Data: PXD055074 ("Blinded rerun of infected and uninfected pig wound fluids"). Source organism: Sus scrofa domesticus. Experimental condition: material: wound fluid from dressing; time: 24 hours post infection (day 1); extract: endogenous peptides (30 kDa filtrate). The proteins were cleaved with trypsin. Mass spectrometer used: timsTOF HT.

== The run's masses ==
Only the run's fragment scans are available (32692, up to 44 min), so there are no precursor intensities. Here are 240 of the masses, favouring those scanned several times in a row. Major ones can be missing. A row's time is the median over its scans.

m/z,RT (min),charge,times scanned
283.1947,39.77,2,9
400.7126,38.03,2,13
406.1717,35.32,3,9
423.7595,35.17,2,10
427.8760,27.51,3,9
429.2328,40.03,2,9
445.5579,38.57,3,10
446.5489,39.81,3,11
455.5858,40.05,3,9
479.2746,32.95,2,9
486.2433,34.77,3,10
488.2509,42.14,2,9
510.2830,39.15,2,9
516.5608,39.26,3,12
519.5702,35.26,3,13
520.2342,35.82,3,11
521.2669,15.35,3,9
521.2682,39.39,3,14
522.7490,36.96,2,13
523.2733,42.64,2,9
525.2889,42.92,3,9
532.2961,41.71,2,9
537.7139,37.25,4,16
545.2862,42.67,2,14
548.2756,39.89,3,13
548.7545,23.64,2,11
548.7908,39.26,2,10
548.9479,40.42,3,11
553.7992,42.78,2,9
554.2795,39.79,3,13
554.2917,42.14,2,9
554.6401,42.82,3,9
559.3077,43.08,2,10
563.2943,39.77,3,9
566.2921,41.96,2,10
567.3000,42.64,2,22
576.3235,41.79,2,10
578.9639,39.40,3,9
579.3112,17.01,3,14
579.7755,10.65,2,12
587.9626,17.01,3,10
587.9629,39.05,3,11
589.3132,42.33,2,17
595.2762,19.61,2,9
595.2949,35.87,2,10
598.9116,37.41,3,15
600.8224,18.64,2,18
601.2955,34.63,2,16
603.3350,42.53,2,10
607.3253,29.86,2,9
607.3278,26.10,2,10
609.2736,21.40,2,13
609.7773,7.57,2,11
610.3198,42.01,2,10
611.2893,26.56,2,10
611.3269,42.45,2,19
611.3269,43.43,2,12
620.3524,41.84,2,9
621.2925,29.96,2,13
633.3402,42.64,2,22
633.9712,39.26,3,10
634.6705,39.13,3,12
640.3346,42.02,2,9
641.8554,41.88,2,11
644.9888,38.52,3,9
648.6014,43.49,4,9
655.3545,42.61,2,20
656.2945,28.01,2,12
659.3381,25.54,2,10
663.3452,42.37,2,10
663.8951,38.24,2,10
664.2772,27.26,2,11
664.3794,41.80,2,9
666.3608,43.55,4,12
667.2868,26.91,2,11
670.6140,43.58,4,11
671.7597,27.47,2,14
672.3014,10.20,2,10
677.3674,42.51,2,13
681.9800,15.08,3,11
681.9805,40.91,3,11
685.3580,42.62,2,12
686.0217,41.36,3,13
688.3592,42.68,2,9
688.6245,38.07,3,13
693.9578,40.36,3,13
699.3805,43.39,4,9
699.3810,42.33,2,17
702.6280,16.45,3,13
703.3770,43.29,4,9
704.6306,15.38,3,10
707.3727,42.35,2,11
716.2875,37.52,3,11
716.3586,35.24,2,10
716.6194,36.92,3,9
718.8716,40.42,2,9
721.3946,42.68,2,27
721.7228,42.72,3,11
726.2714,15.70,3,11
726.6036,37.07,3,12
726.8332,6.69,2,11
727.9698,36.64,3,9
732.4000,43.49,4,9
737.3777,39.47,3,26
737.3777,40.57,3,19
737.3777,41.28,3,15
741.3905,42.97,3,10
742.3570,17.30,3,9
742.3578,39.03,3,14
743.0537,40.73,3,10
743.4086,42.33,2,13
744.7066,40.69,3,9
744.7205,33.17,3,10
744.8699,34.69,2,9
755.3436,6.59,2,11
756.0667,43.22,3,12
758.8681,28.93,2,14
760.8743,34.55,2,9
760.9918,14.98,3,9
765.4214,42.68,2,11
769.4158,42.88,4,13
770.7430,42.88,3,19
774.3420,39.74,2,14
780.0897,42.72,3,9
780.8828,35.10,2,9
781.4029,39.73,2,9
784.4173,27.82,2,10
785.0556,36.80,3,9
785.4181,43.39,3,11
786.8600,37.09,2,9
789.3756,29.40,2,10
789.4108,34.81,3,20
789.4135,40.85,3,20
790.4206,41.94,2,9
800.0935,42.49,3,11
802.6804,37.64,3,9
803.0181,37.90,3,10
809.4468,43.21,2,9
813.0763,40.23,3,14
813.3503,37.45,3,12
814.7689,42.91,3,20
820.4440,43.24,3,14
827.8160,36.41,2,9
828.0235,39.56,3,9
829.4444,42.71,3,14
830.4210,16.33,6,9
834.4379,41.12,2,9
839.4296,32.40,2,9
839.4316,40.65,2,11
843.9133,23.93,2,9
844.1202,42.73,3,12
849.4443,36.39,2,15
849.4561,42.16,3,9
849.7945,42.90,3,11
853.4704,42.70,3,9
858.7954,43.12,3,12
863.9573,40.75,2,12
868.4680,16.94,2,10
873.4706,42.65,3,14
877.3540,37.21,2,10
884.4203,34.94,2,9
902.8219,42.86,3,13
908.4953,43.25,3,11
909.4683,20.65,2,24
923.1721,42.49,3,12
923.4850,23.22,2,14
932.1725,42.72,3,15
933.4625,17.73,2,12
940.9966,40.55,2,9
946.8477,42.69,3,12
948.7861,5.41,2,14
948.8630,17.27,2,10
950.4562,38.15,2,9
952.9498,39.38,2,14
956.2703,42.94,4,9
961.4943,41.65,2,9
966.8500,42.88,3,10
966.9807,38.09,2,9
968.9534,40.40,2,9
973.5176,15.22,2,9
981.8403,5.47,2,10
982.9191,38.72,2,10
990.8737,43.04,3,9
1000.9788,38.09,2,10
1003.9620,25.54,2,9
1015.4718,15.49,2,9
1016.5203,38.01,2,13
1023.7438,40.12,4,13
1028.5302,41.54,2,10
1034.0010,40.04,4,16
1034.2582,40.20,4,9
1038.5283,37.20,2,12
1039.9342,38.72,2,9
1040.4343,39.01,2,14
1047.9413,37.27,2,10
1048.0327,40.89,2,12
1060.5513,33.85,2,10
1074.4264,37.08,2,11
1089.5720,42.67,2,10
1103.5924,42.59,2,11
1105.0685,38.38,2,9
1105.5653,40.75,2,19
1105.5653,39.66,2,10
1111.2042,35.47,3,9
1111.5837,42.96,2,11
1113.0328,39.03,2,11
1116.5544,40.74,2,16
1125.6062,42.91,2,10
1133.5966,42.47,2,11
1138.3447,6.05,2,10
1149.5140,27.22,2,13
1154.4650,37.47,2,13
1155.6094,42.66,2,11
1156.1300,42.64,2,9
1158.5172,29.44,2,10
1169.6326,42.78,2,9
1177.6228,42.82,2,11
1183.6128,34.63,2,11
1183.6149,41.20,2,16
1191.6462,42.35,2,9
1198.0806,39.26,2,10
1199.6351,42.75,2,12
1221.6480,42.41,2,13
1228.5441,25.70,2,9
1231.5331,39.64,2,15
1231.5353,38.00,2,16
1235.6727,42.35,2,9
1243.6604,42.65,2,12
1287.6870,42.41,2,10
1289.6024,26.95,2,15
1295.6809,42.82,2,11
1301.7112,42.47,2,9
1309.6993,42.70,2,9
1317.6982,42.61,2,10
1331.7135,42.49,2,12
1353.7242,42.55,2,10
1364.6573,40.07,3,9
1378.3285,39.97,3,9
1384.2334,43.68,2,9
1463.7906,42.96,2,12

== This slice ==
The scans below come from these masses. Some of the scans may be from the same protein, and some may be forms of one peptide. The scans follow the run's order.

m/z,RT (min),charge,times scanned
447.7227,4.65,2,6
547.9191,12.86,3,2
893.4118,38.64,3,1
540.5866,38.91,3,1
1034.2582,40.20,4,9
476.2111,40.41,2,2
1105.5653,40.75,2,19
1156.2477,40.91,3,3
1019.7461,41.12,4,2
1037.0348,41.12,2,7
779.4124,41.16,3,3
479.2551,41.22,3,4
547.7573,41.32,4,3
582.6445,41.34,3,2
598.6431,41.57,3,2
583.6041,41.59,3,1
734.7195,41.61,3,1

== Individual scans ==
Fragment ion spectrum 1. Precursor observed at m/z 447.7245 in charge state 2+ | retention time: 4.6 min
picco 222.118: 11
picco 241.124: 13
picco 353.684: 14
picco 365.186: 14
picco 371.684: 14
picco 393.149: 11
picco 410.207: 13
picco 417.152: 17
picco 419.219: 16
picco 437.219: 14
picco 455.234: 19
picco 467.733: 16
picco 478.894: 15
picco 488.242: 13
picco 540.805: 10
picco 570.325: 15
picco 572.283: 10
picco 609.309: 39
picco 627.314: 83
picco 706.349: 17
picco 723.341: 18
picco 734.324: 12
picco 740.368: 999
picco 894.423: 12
Ions assigned: none made
Peptide call: no reliable match

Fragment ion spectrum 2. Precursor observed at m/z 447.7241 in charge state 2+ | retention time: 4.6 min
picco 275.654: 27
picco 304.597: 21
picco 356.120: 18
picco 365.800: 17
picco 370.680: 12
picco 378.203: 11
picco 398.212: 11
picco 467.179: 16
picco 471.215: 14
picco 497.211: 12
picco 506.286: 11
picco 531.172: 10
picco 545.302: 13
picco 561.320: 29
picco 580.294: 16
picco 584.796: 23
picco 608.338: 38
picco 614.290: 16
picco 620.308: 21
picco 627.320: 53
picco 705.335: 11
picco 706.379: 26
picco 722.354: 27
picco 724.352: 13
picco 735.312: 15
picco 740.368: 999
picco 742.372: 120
Ions assigned: none made
Peptide call: no peptide assigned

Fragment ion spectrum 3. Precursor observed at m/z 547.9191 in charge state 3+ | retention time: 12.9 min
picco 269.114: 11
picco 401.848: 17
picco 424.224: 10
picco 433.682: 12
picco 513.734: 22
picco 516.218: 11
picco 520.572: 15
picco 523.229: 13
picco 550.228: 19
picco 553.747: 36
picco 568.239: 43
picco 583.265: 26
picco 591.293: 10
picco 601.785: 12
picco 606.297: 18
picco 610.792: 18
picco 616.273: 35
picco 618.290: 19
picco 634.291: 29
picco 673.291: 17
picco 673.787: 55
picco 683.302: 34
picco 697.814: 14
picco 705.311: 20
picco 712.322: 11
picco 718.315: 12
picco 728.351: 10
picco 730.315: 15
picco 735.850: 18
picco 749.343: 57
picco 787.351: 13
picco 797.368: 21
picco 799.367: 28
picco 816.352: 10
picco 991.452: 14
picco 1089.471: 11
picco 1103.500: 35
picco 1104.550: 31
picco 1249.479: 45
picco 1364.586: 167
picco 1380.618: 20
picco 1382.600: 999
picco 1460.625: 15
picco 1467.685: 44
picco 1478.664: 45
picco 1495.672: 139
Ions assigned: none made
Peptide call: unassigned

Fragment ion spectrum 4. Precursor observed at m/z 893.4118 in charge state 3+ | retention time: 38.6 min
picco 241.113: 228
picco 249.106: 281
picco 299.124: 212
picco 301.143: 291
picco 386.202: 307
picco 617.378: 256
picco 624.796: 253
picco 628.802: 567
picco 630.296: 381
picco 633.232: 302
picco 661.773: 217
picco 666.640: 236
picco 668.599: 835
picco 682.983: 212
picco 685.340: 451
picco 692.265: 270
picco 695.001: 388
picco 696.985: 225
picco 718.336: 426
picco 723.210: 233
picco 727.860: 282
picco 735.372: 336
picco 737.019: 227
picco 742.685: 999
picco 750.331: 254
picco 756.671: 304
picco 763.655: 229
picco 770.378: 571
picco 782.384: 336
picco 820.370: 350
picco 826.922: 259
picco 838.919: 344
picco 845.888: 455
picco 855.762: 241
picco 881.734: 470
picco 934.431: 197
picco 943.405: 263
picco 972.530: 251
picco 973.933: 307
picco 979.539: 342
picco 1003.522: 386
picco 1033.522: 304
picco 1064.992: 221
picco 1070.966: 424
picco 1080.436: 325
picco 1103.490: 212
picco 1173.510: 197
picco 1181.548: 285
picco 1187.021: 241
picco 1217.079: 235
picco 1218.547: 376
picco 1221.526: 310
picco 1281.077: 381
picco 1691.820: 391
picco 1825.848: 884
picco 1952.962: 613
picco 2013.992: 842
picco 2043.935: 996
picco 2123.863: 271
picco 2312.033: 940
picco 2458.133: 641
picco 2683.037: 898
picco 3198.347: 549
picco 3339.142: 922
Ions assigned:
m/z 770.378: b14++
m/z 826.922: b15++
m/z 1221.526: b22-NH3++
m/z 1952.962: b18
m/z 2312.033: b21
Peptide call: SLERNLPSDNQDLGLDGQEDDFTV with an M+1 precursor
Conf.: speculative
Source protein: Serglycin (SRGN, A0A0B8RT48), if the peptide is right

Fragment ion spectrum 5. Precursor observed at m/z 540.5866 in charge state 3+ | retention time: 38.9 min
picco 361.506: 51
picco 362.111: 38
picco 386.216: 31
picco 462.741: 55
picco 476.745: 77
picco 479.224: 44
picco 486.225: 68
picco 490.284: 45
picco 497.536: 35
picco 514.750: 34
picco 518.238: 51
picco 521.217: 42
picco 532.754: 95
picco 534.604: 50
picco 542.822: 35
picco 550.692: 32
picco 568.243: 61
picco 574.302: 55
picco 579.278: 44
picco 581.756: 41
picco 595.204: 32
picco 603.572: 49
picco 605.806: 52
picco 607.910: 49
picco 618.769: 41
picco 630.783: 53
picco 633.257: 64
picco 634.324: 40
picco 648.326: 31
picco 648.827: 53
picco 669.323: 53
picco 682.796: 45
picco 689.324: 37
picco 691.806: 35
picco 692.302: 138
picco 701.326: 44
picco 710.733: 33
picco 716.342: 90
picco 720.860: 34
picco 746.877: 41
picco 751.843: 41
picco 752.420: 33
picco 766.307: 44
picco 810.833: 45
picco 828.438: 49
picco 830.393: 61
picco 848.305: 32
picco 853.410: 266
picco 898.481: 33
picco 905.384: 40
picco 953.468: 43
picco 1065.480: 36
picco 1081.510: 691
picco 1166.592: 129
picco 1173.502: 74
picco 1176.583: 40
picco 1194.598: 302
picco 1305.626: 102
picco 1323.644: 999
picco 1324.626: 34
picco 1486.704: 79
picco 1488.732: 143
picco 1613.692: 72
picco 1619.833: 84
Ions assigned:
m/z 476.745: b8++
m/z 521.217: y4-H2O
m/z 532.754: b9-NH3++
m/z 579.278: b5
m/z 716.342: b6
m/z 853.410: b7
m/z 1081.510: b9
m/z 1176.583: b10-H2O
m/z 1194.598: b10
m/z 1305.626: b11-H2O
m/z 1323.644: b11
m/z 1486.704: b12
Peptide call: [Gln->pyro-Glu]-QVRPDHHVEIEYD
Conf.: fair
Source protein: Fibrinogen gamma chain (FGG, A0A8D0SAB4), if the peptide is right

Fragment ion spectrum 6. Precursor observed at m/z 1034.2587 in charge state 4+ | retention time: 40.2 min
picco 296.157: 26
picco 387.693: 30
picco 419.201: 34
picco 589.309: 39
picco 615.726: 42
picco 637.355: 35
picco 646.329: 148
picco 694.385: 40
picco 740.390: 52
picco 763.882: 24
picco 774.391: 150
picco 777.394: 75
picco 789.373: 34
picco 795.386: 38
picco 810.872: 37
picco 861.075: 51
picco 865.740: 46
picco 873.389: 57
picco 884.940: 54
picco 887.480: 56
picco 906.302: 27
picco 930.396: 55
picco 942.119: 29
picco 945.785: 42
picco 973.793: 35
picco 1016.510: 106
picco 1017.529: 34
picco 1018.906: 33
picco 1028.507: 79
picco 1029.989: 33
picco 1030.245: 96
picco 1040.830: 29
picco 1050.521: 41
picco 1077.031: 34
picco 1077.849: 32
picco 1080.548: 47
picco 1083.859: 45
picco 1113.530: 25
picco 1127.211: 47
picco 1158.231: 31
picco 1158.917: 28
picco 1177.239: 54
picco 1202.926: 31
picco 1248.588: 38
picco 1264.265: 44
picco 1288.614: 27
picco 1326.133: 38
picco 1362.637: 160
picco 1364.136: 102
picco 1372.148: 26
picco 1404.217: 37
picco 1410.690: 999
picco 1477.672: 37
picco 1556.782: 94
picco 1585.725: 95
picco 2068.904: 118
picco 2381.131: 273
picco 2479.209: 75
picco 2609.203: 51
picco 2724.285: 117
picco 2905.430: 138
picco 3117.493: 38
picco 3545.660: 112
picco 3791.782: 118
Ions assigned:
m/z 296.157: int. PPT
m/z 387.693: y7++
m/z 419.201: y3
m/z 589.309: y5
m/z 637.355: int. PPTVEL
m/z 646.329: y6
m/z 774.391: y7
m/z 789.373: b24+++
m/z 884.940: y16++
m/z 887.480: y8
m/z 973.793: y27+++
m/z 1016.510: y9
m/z 1017.529: b21-H2O++
m/z 1029.989: precursor-NH3++++
m/z 1030.245: precursor-NH3++++ isotope
m/z 1264.265: y37+++
m/z 1362.637: b27++
m/z 2609.203: b26
m/z 2724.285: b27
m/z 3545.660: b35
Peptide call: [Acetyl]-AETPGTGAAFGGRRALPPNTSNAEENDPPTVELQGGLM[Oxidation]PR
Conf.: tentative
Source protein: Coagulation factor XIII A chain (F13A1, A0A8D0SF31), if the peptide is right

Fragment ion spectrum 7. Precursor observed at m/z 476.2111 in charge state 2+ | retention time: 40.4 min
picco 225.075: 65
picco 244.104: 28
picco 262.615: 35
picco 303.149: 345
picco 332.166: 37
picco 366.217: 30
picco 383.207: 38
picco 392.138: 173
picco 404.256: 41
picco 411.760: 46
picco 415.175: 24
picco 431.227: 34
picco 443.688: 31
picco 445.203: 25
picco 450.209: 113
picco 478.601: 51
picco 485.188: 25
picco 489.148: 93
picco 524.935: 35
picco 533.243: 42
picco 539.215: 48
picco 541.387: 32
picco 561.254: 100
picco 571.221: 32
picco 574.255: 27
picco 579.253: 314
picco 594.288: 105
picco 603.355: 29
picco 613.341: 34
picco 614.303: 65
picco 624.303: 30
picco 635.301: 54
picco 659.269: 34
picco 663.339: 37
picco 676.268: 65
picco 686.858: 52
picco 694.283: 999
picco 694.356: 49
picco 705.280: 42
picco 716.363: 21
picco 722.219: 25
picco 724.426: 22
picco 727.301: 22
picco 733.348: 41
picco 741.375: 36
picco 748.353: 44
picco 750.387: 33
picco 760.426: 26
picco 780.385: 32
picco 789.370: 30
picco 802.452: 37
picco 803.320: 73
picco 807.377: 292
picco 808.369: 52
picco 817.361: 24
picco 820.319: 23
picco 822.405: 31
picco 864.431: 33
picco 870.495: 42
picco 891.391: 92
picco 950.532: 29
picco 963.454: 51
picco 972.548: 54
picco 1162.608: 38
Ions assigned:
m/z 303.149: y2
m/z 450.209: y3
m/z 539.215: int. DEFF
m/z 561.254: y4-H2O
m/z 579.253: y4
m/z 676.268: y5-H2O
m/z 694.283: y5
m/z 789.370: y6-H2O
m/z 807.377: y6
Peptide call: GSLDEFFH
Conf.: firm
Source protein: Fibrinogen alpha chain (A0A8D1JIP8)

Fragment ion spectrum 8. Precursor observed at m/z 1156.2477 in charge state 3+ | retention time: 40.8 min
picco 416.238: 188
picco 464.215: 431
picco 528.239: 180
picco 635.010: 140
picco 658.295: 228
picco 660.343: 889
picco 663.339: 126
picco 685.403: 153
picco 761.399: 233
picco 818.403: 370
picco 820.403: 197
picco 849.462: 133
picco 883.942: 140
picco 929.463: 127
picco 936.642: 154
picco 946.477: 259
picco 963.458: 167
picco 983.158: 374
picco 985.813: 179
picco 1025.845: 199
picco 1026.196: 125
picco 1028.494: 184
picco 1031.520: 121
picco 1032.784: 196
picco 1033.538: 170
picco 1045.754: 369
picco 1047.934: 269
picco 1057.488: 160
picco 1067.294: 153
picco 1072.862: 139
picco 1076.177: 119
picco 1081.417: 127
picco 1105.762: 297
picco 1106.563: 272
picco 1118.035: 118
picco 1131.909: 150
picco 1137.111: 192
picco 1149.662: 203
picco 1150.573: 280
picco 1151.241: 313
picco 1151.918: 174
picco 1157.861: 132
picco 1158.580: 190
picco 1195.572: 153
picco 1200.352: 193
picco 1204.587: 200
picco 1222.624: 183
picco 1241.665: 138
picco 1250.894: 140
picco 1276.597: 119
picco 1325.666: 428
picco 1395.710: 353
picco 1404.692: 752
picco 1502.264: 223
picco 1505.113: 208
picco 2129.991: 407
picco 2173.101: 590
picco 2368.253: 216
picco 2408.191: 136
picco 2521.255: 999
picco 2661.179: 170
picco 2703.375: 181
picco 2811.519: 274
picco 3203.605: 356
Ions assigned:
m/z 464.215: y4
m/z 660.343: y6
m/z 761.399: y7
m/z 818.403: y8
m/z 946.477: y9
m/z 1150.573: precursor-NH3+++
m/z 1195.572: b22-H2O++
m/z 1204.587: b22++
m/z 1276.597: b12-H2O
m/z 1502.264: b28++
m/z 2173.101: y20
m/z 2408.191: b22
m/z 2521.255: b23
Peptide call: EEIPPADLSDQVPDTESETKILLQGTPVAQM[Oxidation]V
Conf.: tentative
Source protein: Complement C3 (C3, P01025), if the peptide is right

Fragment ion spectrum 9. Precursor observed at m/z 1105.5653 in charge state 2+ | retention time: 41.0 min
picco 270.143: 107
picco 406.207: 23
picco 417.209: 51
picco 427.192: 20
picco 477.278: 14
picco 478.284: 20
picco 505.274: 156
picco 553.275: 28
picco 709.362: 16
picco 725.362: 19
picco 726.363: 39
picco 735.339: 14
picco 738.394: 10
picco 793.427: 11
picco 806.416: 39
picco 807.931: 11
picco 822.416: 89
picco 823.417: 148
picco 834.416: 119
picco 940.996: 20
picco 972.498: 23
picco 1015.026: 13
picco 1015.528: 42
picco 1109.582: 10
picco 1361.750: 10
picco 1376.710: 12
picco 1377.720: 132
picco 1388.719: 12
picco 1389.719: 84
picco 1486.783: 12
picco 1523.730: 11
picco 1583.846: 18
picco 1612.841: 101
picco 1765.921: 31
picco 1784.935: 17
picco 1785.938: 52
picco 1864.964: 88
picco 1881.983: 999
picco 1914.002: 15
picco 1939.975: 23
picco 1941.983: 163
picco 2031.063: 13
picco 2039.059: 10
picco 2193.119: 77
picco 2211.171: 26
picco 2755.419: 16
Ions assigned:
m/z 806.416: y7-NH3
m/z 823.417: y7
m/z 1376.710: y12
m/z 1784.935: b16-NH3
m/z 1941.983: y17-NH3
Peptide call: HNLDLQIHSKSNATKNFDK
Conf.: speculative
Not ruled out: AGLSSSFISPSHAWLFFLSR, speculative
Different peptides fit this precursor.

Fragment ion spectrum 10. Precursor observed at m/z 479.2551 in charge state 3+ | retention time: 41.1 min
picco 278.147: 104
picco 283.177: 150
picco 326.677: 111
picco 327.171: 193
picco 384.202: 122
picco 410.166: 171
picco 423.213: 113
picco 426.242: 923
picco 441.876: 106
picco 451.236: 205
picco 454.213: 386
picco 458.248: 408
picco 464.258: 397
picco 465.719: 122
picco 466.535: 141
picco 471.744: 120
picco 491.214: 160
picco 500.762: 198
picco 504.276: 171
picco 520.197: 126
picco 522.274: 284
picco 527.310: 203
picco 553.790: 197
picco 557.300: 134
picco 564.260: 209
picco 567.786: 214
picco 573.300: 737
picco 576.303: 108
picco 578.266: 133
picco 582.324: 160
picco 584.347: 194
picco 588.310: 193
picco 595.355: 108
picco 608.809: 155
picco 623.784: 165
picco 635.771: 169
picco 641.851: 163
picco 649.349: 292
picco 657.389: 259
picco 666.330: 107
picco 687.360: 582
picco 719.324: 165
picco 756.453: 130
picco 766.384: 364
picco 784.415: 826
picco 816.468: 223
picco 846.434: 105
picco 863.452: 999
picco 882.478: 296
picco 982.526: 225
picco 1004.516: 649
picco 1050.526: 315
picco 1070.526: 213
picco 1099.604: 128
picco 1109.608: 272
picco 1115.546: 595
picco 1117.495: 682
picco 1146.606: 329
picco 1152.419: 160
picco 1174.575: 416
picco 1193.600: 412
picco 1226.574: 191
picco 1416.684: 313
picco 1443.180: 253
Ions assigned:
m/z 326.677: b6++
m/z 384.202: y7-NH3++
m/z 426.242: y4
m/z 458.248: b4
m/z 687.360: y6
m/z 784.415: y7
m/z 846.434: b8-NH3
m/z 863.452: b8
m/z 1146.606: b11-H2O
Peptide call: GPRFPPPNFPGPR
Conf.: fair
Source protein: Prophenin and tritrpticin precursor (P51524), if the peptide is right

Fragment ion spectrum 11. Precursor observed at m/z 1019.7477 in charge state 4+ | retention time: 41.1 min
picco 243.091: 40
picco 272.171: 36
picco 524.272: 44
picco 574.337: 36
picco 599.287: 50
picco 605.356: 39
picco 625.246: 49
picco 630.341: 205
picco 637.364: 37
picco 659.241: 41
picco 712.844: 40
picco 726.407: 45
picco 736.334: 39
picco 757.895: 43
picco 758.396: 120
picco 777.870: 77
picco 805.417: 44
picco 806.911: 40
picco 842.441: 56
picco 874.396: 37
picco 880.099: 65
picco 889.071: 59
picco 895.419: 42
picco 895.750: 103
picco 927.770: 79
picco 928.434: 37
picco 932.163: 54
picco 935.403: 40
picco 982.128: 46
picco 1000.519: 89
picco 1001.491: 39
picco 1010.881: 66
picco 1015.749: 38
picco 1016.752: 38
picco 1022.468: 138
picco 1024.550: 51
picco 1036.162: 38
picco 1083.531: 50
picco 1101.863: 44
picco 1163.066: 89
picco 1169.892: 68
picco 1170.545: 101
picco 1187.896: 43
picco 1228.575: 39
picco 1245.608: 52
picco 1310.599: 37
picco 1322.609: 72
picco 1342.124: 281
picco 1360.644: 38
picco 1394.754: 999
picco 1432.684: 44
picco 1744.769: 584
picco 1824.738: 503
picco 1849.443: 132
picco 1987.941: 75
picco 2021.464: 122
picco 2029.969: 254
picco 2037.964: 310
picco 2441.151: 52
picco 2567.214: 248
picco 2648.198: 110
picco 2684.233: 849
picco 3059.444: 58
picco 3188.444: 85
Ions assigned:
m/z 272.171: y2
m/z 524.272: int. PPTVE
m/z 630.341: y6
m/z 758.396: y7
m/z 1000.519: y9
m/z 1394.754: y13
m/z 2567.214: b26
m/z 3059.444: b31-NH3
m/z 3188.444: b32-NH3
Peptide call: AETPGTGAAFGGRRALPPNTSNAEENDPPTVELQGGLMPR
Conf.: tentative
Source protein: Coagulation factor XIII A chain (F13A1, A0A8D0SF31), if the peptide is right

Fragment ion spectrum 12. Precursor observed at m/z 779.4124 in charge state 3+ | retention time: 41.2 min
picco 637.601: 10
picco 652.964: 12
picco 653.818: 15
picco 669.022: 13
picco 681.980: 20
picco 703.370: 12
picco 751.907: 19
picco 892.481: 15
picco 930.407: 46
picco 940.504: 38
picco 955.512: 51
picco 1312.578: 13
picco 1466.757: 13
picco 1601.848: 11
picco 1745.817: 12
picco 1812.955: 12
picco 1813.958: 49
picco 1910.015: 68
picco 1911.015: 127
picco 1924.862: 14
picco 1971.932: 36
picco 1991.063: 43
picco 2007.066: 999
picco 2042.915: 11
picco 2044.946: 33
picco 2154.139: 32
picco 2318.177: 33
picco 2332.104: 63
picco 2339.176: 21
Ions assigned: none made
Peptide call: none found

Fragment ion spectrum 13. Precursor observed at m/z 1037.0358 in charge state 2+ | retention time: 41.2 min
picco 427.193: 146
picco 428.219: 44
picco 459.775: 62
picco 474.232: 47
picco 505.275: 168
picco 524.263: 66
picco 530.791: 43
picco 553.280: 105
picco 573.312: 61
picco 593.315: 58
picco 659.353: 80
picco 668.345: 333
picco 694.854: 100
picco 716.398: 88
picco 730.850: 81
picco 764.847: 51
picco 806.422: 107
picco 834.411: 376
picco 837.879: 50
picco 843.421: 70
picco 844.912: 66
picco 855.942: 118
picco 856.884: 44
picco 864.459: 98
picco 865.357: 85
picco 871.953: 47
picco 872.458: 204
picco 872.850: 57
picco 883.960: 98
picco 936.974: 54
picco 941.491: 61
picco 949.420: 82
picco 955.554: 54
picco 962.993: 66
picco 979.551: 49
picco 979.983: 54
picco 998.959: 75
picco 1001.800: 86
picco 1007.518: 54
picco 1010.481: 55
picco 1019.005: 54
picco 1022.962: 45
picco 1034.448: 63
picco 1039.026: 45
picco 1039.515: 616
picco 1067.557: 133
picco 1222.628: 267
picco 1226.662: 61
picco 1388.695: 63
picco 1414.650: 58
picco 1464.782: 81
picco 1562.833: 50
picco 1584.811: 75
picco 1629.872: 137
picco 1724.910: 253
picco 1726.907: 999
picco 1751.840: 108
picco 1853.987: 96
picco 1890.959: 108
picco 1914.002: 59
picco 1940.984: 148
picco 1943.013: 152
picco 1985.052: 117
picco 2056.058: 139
Ions assigned:
m/z 427.193: b4-NH3
m/z 474.232: y4
m/z 505.275: int. PPPNV
m/z 553.280: int. PPPNF
m/z 668.345: y6
m/z 694.854: b13-NH3++
m/z 834.411: b8-NH3
m/z 1222.628: y11
m/z 1388.695: b13-NH3
m/z 1629.872: y15
m/z 1726.907: y16
m/z 1940.984: b18-NH3
Peptide call: QAFPPPNVPGPRFPPPNFP
Conf.: good
Source protein: Prophenin and tritrpticin precursor (P51524)

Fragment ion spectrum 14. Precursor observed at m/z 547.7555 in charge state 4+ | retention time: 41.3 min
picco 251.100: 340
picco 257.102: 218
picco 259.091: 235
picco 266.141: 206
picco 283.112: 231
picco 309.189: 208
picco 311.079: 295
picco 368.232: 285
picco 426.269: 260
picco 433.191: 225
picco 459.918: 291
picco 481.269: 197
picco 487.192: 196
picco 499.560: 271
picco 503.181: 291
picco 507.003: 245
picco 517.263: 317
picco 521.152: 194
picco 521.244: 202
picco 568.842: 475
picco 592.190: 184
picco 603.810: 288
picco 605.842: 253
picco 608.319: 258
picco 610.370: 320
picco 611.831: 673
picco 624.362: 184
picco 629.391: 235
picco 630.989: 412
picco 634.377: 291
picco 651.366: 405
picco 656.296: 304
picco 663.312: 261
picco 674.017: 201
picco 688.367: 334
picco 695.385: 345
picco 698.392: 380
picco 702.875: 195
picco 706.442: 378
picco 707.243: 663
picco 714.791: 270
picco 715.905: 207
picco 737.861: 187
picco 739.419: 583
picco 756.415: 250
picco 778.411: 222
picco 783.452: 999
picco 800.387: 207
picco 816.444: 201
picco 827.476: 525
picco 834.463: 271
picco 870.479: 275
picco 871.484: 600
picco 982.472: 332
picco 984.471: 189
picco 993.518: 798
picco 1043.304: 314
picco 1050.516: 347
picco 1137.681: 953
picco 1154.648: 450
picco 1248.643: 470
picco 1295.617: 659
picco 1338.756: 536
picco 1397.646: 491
Ions assigned:
m/z 426.269: y8++
m/z 521.152: b4
m/z 568.842: y11++
m/z 592.190: b5
m/z 610.370: y6
m/z 624.362: y12-H2O++
Peptide call: M[Oxidation]EDEADSEEGLDLKGGHVIK
Conf.: good
Source protein: Fibrinogen alpha chain (A0A8D1JIP8)

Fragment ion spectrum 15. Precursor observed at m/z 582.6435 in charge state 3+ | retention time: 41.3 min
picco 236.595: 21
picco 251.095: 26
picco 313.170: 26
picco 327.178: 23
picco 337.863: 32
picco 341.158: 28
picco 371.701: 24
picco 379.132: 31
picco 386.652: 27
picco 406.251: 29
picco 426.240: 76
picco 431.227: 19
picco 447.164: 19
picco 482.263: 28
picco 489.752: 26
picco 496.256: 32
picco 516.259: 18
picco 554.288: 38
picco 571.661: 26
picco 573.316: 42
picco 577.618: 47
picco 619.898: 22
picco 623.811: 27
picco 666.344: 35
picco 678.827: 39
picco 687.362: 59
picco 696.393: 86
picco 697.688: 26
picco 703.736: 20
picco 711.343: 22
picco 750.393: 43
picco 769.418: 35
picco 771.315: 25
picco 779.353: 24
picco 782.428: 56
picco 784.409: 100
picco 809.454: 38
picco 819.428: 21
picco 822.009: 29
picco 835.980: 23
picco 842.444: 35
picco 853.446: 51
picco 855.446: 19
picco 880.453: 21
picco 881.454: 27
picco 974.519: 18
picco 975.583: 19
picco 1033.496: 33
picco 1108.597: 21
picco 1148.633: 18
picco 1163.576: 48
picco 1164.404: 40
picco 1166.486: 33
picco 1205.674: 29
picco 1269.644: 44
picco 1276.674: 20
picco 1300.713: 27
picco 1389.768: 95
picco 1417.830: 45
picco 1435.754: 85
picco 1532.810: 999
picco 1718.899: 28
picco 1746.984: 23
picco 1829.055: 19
Ions assigned:
m/z 426.240: y4
m/z 489.752: y9++
m/z 573.316: y5
m/z 687.362: y6
m/z 750.393: b7-H2O
m/z 784.409: y7
m/z 881.454: y8
m/z 1435.754: y13
m/z 1532.810: y14
Peptide call: NVPGPRFPPPNFPGPR
Conf.: firm
Source protein: Prophenin and tritrpticin precursor (P51524)

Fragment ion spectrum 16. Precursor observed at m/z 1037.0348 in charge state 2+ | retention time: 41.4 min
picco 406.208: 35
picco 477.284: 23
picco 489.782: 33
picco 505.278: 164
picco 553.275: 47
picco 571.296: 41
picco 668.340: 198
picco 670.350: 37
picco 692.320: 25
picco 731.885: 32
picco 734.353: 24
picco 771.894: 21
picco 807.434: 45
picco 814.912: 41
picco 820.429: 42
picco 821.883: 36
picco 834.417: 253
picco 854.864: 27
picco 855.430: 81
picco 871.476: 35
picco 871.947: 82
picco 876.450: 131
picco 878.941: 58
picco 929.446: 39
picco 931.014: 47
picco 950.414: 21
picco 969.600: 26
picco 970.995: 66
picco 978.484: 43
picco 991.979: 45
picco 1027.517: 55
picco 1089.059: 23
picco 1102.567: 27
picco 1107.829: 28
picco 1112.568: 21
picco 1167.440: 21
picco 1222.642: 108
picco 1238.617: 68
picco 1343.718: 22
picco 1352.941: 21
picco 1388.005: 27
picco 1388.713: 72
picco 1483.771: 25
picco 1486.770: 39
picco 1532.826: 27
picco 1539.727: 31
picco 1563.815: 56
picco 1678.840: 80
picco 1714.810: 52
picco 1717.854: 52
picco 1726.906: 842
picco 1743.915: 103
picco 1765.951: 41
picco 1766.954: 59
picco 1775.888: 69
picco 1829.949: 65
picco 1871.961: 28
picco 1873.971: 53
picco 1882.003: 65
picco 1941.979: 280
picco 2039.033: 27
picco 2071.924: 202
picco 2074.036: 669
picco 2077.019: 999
The same precursor as scan 13 and at about the same time. Shared peaks include that scan's y6, y11 and y16.
Ions assigned:
m/z 406.208: int. PPPN
m/z 505.278: int. PPPNV
m/z 553.275: int. PPPNF
m/z 668.340: y6
m/z 734.353: b7-H2O
m/z 834.417: b8-NH3
m/z 970.995: b18-NH3++
m/z 1102.567: b11
m/z 1222.642: y11
m/z 1388.713: b13-NH3
m/z 1726.906: y16
m/z 1873.971: y17
Peptide call: QAFPPPNVPGPRFPPPNFP
Conf.: good
Source protein: Prophenin and tritrpticin precursor (P51524)

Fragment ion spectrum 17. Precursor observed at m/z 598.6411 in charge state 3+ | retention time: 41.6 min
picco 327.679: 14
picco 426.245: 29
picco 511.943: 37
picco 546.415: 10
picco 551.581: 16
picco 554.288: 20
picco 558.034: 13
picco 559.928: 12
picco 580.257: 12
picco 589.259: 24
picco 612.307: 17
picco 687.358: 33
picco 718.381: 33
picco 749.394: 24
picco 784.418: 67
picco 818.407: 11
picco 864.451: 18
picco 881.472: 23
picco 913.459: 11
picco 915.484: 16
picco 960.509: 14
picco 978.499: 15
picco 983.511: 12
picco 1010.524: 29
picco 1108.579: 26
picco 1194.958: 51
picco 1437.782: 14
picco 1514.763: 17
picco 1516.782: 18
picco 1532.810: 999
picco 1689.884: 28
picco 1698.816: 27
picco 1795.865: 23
Ions assigned:
m/z 426.245: y4
m/z 554.288: b10++
m/z 687.358: y6
m/z 718.381: y13++
m/z 784.418: y7
m/z 864.451: y8-NH3
m/z 881.472: y8
m/z 913.459: b8
m/z 978.499: y9
m/z 1010.524: b9
m/z 1108.579: y10-NH3
m/z 1532.810: y14
Peptide call: NFPGPRFPPPNFPGPR
Conf.: good
Source protein: Prophenin and tritrpticin precursor (P51524)

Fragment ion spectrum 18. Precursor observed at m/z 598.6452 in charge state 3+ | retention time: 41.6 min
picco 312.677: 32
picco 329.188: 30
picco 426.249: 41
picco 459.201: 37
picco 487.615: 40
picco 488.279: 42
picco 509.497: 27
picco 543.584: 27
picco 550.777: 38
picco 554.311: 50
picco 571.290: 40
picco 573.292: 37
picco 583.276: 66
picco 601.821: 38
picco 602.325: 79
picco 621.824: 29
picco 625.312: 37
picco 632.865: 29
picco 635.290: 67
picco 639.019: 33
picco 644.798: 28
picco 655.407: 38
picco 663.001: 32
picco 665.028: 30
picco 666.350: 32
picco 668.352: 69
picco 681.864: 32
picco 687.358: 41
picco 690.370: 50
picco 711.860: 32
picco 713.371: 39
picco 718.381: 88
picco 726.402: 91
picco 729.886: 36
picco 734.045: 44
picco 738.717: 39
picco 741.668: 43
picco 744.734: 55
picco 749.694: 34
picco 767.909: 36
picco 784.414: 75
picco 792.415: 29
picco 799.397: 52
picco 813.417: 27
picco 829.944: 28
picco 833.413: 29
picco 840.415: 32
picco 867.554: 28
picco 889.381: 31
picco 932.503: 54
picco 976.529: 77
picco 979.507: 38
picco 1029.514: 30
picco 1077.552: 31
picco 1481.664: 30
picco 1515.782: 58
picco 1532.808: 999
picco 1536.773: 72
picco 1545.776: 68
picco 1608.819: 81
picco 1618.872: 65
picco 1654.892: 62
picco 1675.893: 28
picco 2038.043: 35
Same precursor as scan 17 and at about the same time. Recurring here: scan 17's y4, y6, y7, y13++ and y14.
Ions assigned:
m/z 329.188: y3
m/z 426.249: y4
m/z 687.358: y6
m/z 718.381: y13++
m/z 784.414: y7
m/z 799.397: b7-NH3
m/z 1515.782: y14-NH3
m/z 1532.808: y14
Peptide call: NFPGPRFPPPNFPGPR
Conf.: fair
Source protein: Prophenin and tritrpticin precursor (P51524), if the peptide is right

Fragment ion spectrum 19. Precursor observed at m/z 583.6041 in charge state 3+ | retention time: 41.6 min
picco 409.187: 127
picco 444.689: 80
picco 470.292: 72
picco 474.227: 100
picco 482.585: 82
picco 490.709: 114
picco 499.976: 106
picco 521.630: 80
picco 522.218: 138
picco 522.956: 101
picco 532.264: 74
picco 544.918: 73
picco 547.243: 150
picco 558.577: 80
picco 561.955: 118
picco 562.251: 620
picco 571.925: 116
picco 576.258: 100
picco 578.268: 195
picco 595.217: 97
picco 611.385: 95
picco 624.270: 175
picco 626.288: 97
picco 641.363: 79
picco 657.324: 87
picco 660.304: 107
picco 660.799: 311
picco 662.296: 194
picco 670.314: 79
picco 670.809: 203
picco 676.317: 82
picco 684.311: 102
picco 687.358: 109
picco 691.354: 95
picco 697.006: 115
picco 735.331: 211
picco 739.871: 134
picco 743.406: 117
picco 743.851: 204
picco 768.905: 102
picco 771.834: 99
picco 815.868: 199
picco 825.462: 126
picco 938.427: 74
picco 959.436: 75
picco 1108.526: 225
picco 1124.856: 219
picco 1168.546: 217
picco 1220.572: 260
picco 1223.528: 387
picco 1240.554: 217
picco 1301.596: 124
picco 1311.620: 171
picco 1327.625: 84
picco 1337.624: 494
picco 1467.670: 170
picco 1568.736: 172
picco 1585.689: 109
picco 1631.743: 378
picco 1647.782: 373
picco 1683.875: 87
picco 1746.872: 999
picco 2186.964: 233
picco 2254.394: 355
Ions assigned: none made
Peptide call: not identified

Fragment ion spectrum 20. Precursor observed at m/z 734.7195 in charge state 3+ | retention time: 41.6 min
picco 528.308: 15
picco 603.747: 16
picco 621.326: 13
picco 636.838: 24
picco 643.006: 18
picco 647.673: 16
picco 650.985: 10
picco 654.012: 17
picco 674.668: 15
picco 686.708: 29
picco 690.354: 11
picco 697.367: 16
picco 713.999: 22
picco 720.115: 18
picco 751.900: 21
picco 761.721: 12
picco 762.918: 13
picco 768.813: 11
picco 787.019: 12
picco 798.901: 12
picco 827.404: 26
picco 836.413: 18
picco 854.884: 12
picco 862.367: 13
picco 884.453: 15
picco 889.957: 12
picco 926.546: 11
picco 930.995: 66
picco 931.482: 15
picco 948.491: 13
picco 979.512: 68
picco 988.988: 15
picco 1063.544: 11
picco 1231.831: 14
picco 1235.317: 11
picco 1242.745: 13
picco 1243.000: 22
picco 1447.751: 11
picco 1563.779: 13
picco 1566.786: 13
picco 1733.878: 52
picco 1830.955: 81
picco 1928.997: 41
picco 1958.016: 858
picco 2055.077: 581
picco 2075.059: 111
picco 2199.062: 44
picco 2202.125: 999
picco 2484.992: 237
Ions assigned: none made
Peptide call: none found

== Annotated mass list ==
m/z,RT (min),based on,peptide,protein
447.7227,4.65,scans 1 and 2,not assigned,-
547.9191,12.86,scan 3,not assigned,-
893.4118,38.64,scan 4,SLERNLPSDNQDLGLDGQEDDFTV with an M+1 precursor (only a guess),"SRGN, if the peptide is right"
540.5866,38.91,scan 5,[Gln->pyro-Glu]-QVRPDHHVEIEYD (uncertain),"FGG, if the peptide is right"
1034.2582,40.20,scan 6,[Acetyl]-AETPGTGAAFGGRRALPPNTSNAEENDPPTVELQGGLM[Oxidation]PR (uncertain),"F13A1, if the peptide is right"
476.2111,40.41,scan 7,GSLDEFFH,Fibrinogen alpha chain (A0A8D1JIP8)
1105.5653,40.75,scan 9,HNLDLQIHSKSNATKNFDK (only a guess),-
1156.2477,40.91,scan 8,EEIPPADLSDQVPDTESETKILLQGTPVAQM[Oxidation]V (uncertain),"C3, if the peptide is right"
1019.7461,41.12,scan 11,AETPGTGAAFGGRRALPPNTSNAEENDPPTVELQGGLMPR (uncertain),"F13A1, if the peptide is right"
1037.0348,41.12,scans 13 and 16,QAFPPPNVPGPRFPPPNFP,Prophenin and tritrpticin precursor (P51524)
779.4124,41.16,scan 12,not assigned,-
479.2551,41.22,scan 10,GPRFPPPNFPGPR (uncertain),"Prophenin and tritrpticin precursor (P51524), if the peptide is right"
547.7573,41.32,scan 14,M[Oxidation]EDEADSEEGLDLKGGHVIK,Fibrinogen alpha chain (A0A8D1JIP8)
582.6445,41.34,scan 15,NVPGPRFPPPNFPGPR,Prophenin and tritrpticin precursor (P51524)
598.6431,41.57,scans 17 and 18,NFPGPRFPPPNFPGPR,Prophenin and tritrpticin precursor (P51524)
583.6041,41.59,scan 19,not assigned,-
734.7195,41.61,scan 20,not assigned,-

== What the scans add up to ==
- Scans 7 and 14: 2 peptides of Fibrinogen alpha chain (A0A8D1JIP8). These scans cover residues 571-578 and 658-677 of its 923 residues.
- Scans 13, 15, 16 and 17: 3 peptides of Prophenin and tritrpticin precursor (P51524). These scans cover residues 130-161 of its 212 residues. Scans 10 and 18 may belong here too.